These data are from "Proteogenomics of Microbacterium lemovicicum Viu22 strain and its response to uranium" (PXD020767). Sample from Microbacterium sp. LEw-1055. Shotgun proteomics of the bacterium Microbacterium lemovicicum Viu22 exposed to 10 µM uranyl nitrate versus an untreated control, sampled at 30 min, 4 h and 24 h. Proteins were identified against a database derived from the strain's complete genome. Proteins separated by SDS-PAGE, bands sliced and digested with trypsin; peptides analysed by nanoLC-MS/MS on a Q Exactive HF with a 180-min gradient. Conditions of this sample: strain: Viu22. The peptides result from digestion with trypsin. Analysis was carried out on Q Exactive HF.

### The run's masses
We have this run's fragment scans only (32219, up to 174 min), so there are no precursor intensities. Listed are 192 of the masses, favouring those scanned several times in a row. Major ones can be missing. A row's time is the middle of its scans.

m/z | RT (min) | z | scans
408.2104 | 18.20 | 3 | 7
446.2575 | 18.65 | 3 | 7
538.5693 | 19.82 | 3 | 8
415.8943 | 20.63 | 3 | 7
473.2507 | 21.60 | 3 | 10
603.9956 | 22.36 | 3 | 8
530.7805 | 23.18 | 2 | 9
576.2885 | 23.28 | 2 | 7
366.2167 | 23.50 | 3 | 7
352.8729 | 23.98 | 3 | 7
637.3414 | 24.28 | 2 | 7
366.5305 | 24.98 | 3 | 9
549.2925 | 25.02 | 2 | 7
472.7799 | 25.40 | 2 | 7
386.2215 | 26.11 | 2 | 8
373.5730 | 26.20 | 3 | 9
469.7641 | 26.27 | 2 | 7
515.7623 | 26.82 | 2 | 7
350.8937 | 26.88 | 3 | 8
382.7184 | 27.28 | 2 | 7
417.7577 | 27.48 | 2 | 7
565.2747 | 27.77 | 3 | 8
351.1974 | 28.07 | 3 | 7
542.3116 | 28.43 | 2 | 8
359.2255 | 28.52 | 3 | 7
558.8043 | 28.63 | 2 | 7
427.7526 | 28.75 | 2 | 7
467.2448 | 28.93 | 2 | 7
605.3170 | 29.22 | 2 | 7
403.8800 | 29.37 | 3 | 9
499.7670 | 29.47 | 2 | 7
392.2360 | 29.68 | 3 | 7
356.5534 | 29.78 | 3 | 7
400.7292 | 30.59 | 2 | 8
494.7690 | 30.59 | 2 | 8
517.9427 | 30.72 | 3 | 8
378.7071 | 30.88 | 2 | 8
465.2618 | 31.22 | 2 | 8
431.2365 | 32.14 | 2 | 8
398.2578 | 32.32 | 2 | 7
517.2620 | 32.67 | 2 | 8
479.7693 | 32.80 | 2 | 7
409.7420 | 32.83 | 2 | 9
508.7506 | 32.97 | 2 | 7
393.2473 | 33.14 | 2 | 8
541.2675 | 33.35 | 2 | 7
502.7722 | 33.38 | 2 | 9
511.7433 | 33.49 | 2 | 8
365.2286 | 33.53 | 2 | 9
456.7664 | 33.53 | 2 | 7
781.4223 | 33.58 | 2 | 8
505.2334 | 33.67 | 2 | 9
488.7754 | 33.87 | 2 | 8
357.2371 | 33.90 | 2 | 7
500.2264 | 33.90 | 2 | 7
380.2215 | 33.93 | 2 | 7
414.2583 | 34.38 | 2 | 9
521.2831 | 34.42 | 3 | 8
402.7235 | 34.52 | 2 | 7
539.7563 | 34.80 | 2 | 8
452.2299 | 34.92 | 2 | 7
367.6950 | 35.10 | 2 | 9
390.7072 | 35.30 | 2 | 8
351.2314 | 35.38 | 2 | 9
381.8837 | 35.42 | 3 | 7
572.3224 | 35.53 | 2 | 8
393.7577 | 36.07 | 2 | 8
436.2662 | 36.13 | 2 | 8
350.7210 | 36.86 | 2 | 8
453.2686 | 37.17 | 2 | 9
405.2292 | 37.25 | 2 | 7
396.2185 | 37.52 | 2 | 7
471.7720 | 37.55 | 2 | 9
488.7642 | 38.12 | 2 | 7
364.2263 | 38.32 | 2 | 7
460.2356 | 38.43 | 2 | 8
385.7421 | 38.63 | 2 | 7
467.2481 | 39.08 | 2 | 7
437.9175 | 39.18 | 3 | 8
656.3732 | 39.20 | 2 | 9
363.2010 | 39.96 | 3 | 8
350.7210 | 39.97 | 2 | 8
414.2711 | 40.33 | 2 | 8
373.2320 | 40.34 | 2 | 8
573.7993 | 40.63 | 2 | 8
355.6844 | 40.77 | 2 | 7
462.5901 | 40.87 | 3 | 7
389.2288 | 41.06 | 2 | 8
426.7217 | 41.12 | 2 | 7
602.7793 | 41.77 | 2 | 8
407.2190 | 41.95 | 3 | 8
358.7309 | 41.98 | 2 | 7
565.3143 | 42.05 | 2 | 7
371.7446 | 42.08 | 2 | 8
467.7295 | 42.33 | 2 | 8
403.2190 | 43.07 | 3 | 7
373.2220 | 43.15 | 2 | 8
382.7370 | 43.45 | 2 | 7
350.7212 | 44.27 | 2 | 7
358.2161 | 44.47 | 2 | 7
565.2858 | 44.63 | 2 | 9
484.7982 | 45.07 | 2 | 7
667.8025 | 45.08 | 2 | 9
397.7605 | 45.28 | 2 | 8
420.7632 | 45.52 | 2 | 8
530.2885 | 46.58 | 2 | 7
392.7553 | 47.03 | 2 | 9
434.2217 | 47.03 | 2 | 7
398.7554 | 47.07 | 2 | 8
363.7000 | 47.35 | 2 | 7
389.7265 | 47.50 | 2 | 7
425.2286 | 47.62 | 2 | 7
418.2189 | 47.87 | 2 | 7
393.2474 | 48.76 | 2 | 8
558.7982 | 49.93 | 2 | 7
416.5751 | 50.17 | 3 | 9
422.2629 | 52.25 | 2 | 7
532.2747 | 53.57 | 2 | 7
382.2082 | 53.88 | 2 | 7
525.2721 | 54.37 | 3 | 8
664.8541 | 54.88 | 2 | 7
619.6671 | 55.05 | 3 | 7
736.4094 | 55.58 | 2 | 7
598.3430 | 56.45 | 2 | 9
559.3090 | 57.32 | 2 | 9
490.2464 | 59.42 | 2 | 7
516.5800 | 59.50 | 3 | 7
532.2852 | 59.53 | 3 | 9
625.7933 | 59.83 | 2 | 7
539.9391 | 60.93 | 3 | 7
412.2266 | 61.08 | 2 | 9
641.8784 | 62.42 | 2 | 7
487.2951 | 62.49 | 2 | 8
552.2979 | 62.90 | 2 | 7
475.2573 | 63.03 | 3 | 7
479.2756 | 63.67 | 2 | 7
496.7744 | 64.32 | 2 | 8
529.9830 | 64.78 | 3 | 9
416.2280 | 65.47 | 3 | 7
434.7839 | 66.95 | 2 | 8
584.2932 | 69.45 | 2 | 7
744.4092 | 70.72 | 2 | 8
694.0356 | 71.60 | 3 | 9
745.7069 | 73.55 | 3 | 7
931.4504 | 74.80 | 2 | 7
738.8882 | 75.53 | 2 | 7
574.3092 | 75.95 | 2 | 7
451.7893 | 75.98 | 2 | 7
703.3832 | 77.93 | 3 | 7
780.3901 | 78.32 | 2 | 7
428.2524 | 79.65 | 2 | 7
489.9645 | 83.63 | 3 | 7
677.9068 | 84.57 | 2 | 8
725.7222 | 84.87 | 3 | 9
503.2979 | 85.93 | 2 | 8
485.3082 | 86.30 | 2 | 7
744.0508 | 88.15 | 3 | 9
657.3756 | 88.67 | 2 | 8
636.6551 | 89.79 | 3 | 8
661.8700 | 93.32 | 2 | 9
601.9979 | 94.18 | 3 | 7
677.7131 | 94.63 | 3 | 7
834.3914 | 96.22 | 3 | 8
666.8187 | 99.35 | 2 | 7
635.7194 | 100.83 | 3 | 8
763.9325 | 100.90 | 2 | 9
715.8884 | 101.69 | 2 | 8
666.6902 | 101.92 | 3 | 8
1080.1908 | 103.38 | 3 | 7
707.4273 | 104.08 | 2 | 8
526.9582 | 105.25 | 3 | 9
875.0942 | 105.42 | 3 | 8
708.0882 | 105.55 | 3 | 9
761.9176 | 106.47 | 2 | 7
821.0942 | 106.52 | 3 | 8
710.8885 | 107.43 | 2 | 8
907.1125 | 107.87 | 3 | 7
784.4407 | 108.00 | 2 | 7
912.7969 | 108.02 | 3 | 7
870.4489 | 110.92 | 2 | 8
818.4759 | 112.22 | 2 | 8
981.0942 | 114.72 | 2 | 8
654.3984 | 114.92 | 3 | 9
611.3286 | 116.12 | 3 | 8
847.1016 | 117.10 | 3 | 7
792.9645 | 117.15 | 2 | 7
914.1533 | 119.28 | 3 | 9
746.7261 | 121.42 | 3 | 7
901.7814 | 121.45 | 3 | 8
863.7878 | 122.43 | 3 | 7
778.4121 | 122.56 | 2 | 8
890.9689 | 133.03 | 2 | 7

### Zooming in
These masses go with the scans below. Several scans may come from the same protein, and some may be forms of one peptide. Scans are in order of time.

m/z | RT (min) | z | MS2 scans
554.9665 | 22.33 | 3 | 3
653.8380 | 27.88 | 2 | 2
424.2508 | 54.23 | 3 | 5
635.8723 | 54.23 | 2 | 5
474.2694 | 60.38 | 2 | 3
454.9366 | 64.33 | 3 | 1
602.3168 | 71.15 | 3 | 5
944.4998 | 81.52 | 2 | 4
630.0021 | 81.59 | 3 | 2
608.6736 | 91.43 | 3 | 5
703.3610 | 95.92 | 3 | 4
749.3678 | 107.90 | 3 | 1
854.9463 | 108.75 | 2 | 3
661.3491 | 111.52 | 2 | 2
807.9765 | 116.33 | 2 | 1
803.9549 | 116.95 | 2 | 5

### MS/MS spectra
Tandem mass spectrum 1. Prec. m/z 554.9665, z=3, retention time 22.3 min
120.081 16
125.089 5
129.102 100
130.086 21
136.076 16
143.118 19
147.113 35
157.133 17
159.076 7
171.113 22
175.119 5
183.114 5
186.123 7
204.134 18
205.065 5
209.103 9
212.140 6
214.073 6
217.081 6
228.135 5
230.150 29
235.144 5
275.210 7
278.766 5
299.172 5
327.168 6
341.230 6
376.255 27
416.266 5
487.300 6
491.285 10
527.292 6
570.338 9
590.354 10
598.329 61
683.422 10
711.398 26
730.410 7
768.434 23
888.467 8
Peptide: ALREQLGTGM[Oxidation]VDTKK
Confidence: confident
From: Elongation factor Ts (tsf, A0A4Y3QPW3, Microbacterium testaceum)
Labelled peaks:
mz,ion
129.102,y1-H2O
130.086,y1-NH3
147.113,y1
157.133,a2
275.210,y2
299.172,internal QLG
341.230,b3
376.255,y3
491.285,y4
527.292,internal LREQ
570.338,a5
590.354,y5
598.329,b5
730.410,y7-CH4SO
768.434,b7

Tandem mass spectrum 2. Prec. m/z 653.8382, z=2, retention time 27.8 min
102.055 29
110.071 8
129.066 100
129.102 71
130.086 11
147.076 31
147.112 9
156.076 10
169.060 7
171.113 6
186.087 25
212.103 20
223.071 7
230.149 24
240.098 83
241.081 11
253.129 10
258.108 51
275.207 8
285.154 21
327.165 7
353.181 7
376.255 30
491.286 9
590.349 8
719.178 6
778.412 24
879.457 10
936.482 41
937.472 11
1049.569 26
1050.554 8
Against scan 1, this peptide measures about 356.22 Da lighter. Shared peaks include that scan's y1, y2, y3, y4 and y5.
Peptide: EQLGTGMVDTKK
Confidence: confident
From: Elongation factor Ts (tsf, A0A4Y3QPW3, Microbacterium testaceum)
Labelled peaks:
mz,ion
102.055,a1
129.102,y1-H2O
130.086,y1-NH3
147.112,y1
171.113,internal LG
230.149,internal TK
240.098,b2-H2O
241.081,b2-NH3
258.108,b2
275.207,y2
353.181,b3-H2O
376.255,y3
491.286,y4
590.349,y5
778.412,y7
879.457,y8
936.482,y9
1049.569,y10

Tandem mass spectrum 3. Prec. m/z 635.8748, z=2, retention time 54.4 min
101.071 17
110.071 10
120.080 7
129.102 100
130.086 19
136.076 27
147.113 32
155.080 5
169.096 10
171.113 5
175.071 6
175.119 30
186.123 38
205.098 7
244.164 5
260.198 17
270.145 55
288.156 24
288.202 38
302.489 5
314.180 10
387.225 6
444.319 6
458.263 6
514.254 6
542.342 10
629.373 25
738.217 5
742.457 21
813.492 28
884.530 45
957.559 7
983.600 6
Peptide: SSLVAAISAARPK
Confidence: confident
Labelled peaks:
mz,ion
129.102,y1-H2O
130.086,y1-NH3
147.113,y1
171.113,internal VA
175.071,b2
244.164,y2
270.145,b3-H2O
288.156,b3
387.225,b4
458.263,b5
542.342,y5
629.373,y6
742.457,y7
813.492,y8
884.530,y9
983.600,y10

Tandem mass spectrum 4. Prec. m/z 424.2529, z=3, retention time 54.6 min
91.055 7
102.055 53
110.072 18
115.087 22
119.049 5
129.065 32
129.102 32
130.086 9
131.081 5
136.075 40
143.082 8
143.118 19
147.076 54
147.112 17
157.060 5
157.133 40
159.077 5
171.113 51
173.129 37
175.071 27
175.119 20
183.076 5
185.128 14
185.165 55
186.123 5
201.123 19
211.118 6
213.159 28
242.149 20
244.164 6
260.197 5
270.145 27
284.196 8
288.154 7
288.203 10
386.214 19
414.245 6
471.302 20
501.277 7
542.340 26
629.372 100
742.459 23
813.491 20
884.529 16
The same neutral mass as scan 3, in a different charge state and at about the same time. Recurring here: scan 3's b3, y1, y2, y5, y6, y7, y8 and y9.
Peptide: SSLVAAISAARPK
Confidence: confident
Labelled peaks:
mz,ion
129.102,y1-H2O
130.086,y1-NH3
147.076,a2
147.112,y1
157.060,b2-H2O
175.071,b2
242.149,internal VAA
244.164,y2
270.145,b3-H2O
284.196,internal LVA
288.154,b3
386.214,internal SAAR
471.302,y4
542.340,y5
629.372,y6
742.459,y7
813.491,y8
884.529,y9

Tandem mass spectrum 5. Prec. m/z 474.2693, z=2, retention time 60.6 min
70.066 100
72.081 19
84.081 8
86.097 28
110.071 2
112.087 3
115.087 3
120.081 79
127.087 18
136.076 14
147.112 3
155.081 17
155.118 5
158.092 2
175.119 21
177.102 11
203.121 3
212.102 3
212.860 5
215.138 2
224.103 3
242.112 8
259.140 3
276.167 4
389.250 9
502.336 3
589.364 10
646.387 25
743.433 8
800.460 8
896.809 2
Peptide: FGPGSLITR
Confidence: confident
Labelled peaks:
mz,ion
70.066,immonium P
86.097,immonium L/I
112.087,immonium R-NH3
120.081,immonium F
127.087,internal GP-CO
155.081,internal GP
158.092,y1-NH3
175.119,y1
177.102,a2
212.102,internal GPG
215.138,internal IT
224.103,internal PGS-H2O
242.112,internal PGS
259.140,y2-NH3
276.167,y2
389.250,y3
502.336,y4
589.364,y5
646.387,y6
743.433,y7
800.460,y8

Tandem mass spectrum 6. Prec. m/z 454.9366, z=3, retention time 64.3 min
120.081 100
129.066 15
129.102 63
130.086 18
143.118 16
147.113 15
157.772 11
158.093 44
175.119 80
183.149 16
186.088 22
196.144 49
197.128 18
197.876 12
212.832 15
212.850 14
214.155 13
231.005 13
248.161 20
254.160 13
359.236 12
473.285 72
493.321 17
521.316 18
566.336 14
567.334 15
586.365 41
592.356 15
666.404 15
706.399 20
Peptide: RPGPLANALNAIR
Confidence: confident
Labelled peaks:
mz,ion
158.093,y1-NH3
175.119,y1
254.160,b2
359.236,y3
473.285,y4
493.321,a5
521.316,b5
586.365,y5
592.356,b6
706.399,b7

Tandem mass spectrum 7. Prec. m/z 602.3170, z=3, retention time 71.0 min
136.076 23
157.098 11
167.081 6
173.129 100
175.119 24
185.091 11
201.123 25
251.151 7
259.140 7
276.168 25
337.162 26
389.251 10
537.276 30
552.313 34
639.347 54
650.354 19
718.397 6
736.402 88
Peptide: SIAQHISFANPSYLTR
Confidence: tentative
Other possibilities: SLAQHISFANPSYLTR [tentative]
The sequence fits with Ile and with Leu.
From: Elongation factor Ts (tsf, A0A4Y3QPW3, Microbacterium testaceum)
Labelled peaks for the first candidate:
mz,ion
136.076,immonium Y
157.098,internal PS-CO
167.081,internal PS-H2O
173.129,a2
175.119,y1
185.091,internal PS
201.123,b2
251.151,internal HI
259.140,y2-NH3
276.168,y2
337.162,internal AQH
389.251,y3
537.276,b5
552.313,y4
639.347,y5
650.354,b6
718.397,y6-H2O
736.402,y6

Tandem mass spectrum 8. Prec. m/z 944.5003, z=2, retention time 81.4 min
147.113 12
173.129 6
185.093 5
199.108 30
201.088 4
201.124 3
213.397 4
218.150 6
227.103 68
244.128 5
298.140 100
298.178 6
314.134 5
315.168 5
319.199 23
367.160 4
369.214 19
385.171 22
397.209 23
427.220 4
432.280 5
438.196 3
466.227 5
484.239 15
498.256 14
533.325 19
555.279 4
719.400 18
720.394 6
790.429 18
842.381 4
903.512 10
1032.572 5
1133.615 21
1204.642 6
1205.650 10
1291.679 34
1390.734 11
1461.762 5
Peptide: LSPEAVSATELAGETITAK
Confidence: confident
Labelled peaks:
mz,ion
147.113,y1
173.129,a2
201.124,b2
218.150,y2
298.140,internal PEA
298.178,b3
314.134,internal SPE
319.199,y3
385.171,internal SPEA
397.209,internal PEAV
427.220,b4
432.280,y4
484.239,internal PEAVS
498.256,b5
533.325,y5
555.279,internal PEAVSA
719.400,y7
790.429,y8
903.512,y9
1032.572,y10
1133.615,y11
1204.642,y12
1291.679,y13
1390.734,y14
1461.762,y15

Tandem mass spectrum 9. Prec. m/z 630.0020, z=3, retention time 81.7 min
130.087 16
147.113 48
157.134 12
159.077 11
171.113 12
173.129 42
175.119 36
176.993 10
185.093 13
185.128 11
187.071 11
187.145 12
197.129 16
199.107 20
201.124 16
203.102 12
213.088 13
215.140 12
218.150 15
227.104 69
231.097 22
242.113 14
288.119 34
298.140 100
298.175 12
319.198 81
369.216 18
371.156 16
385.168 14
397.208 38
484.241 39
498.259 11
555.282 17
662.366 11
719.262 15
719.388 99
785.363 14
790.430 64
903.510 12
The same neutral mass as scan 8, at another charge and at about the same time. Shared peaks include that scan's b3, b5, y1, y2, y3, y7, y8 and y9.
Peptide: LSPEAVSATELAGETITAK
Confidence: confident
Labelled peaks:
mz,ion
130.087,y1-NH3
147.113,y1
157.134,internal LA-CO
159.077,internal SA
171.113,internal AV
173.129,a2
185.093,internal SP
185.128,internal LA
187.071,internal GE
187.145,internal TI-CO
197.129,internal TI-H2O
199.107,internal PE-CO
201.124,b2
203.102,internal TE-CO
213.088,internal TE-H2O
215.140,internal TI
218.150,y2
227.104,internal PE
231.097,internal TE
288.119,internal GET
298.140,internal PEA
298.175,b3
319.198,y3
397.208,internal PEAV
484.241,internal PEAVS
498.259,b5
662.366,y6
719.388,y7
790.430,y8
903.510,y9

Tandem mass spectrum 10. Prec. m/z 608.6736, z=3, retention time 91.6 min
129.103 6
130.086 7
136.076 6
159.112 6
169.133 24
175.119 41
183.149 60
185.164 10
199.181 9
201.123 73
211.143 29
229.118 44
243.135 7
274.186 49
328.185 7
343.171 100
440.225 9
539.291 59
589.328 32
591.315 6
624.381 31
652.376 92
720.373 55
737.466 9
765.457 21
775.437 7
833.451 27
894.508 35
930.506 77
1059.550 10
Peptide: RADPVILEPLMSVEVR
Confidence: confident
Labelled peaks:
mz,ion
175.119,y1
183.149,internal PL-CO
201.123,internal VE-CO
211.143,internal PL
229.118,internal VE
243.135,y4-NH3++
274.186,y2
328.185,internal VEV
343.171,b3
440.225,b4
539.291,b5
589.328,y5
624.381,a6
652.376,b6
720.373,y6
737.466,a7
765.457,b7
833.451,y7
894.508,b8
930.506,y8
1059.550,y9

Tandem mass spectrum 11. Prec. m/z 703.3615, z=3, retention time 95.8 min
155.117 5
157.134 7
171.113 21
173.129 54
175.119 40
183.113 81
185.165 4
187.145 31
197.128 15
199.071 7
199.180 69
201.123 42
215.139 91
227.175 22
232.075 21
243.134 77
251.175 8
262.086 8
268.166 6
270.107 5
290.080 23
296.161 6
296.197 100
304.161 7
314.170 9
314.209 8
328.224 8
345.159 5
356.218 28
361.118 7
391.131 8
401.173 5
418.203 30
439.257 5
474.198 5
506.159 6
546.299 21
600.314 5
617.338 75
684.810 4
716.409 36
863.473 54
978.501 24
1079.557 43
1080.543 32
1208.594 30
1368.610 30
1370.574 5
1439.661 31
Peptide: VTLIELAC[Carbamidomethyl]ETDFVAKNER
Confidence: tentative
Other possibilities: VTLLELAC[Carbamidomethyl]ETDFVAKNER [tentative]
The sequence fits with Ile and with Leu.
From: Elongation factor Ts (tsf, A0A4Y3QPW3, Microbacterium testaceum)
Labelled peaks for the first candidate:
mz,ion
171.113,internal VA
173.129,a2
175.119,y1
183.113,b2-H2O
187.145,internal TL-CO
197.128,internal TL-H2O
199.180,internal LI-CO
201.123,b2
215.139,internal TL
227.175,internal LI
232.075,internal AC[Carbamidomethyl]
243.134,internal IE
262.086,internal C[Carbamidomethyl]E-CO
290.080,internal C[Carbamidomethyl]E
296.161,internal ELA-H2O
296.197,b3-H2O
304.161,y2
314.170,internal ELA
314.209,b3
328.224,internal TLI
345.159,internal LAC[Carbamidomethyl]
356.218,internal LIE
361.118,internal AC[Carbamidomethyl]E
391.131,internal C[Carbamidomethyl]ET
401.173,y3-NH3
418.203,y3
474.198,internal ELAC[Carbamidomethyl]
506.159,internal C[Carbamidomethyl]ETD
546.299,y4
600.314,y5-NH3
617.338,y5
684.810,y11++
716.409,y6
863.473,y7
978.501,y8
1079.557,y9
1208.594,y10
1368.610,y11
1439.661,y12

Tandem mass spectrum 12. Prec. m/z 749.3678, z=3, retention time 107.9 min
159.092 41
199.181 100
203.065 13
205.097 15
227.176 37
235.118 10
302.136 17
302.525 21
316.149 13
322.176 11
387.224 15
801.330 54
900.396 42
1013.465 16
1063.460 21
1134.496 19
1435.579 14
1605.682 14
Peptide: LLSDVIGLDWAYVHEEAC[Carbamidomethyl]R
Confidence: fairly confident
Labelled peaks:
mz,ion
159.092,immonium W
199.181,a2
203.065,internal SD
227.176,b2
302.136,internal SDV
316.149,internal LSD
801.330,y6
900.396,y7
1063.460,y8
1134.496,y9

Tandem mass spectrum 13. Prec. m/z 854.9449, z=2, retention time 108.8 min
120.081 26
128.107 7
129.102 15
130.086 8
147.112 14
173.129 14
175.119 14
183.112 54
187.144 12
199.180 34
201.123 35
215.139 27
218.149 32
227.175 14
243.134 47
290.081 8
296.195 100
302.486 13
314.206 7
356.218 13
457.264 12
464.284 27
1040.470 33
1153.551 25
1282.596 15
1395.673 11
Peptide: VTLIELAC[Carbamidomethyl]ETDFVAK
Confidence: tentative
Other possibilities: VTLLELAC[Carbamidomethyl]ETDFVAK [tentative]
The sequence fits with Ile and with Leu.
From: Elongation factor Ts (tsf, A0A4Y3QPW3, Microbacterium testaceum)
Labelled peaks for the first candidate:
mz,ion
120.081,immonium F
129.102,y1-H2O
130.086,y1-NH3
147.112,y1
173.129,a2
183.112,b2-H2O
187.144,internal TL-CO
199.180,internal LI-CO
201.123,b2
215.139,internal TL
218.149,y2
227.175,internal LI
243.134,internal IE
290.081,internal C[Carbamidomethyl]E
296.195,b3-H2O
314.206,b3
356.218,internal LIE
457.264,internal TLIE
464.284,y4
1040.470,y9
1153.551,y10
1282.596,y11
1395.673,y12

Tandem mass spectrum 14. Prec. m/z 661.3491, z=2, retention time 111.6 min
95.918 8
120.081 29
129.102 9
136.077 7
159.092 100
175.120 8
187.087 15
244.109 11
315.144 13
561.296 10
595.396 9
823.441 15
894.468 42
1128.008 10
Peptide: AGWLAYVESLGR
Confidence: fairly confident
Labelled peaks:
mz,ion
136.077,immonium Y
159.092,immonium W
175.120,y1
244.109,internal GW
315.144,b3
561.296,y5
823.441,y7
894.468,y8

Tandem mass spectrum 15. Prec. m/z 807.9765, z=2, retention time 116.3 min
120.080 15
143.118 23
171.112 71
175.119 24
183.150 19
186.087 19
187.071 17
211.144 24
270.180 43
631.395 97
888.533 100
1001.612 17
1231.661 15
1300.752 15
Peptide: VAVLDDIPVLAYGIR selected as M+1
Confidence: fairly confident
Labelled peaks:
mz,ion
143.118,a2
171.112,b2
175.119,y1
183.150,internal IP-CO
211.144,internal IP
270.180,b3
888.533,y8
1001.612,y9
1231.661,y11

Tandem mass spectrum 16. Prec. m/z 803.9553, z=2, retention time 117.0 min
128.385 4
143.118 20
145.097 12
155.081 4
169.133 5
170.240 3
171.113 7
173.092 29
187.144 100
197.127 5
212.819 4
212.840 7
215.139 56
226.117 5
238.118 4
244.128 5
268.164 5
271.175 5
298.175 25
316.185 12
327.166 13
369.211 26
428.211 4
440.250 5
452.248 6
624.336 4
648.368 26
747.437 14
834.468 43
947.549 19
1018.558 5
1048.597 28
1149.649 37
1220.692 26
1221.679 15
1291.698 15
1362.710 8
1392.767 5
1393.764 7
Peptide: unknown

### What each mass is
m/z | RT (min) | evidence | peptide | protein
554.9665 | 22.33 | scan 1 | ALREQLGTGM[Oxidation]VDTKK | tsf
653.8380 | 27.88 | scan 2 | EQLGTGMVDTKK | tsf
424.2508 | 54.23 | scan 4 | SSLVAAISAARPK | -
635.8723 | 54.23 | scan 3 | SSLVAAISAARPK | -
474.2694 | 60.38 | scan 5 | FGPGSLITR | -
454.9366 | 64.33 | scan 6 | RPGPLANALNAIR | -
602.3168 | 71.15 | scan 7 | SIAQHISFANPSYLTR (I or L uncertain) | tsf
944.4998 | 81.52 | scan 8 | LSPEAVSATELAGETITAK | -
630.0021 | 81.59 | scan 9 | LSPEAVSATELAGETITAK | -
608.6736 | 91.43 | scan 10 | RADPVILEPLMSVEVR | -
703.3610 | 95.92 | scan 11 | VTLIELAC[Carbamidomethyl]ETDFVAKNER (I or L uncertain) | tsf
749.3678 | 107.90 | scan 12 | LLSDVIGLDWAYVHEEAC[Carbamidomethyl]R | -
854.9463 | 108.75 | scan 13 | VTLIELAC[Carbamidomethyl]ETDFVAK (I or L uncertain) | tsf
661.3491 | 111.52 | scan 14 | AGWLAYVESLGR | -
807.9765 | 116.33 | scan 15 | VAVLDDIPVLAYGIR selected as M+1 | -
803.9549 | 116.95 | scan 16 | unassigned | -

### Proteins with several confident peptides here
- Scans 1, 2, 7, 11 and 13: 5 peptides of Elongation factor Ts (tsf, A0A4Y3QPW3, Microbacterium testaceum). These scans cover residues 11-25, 71-88 and 180-195 of its 275 residues.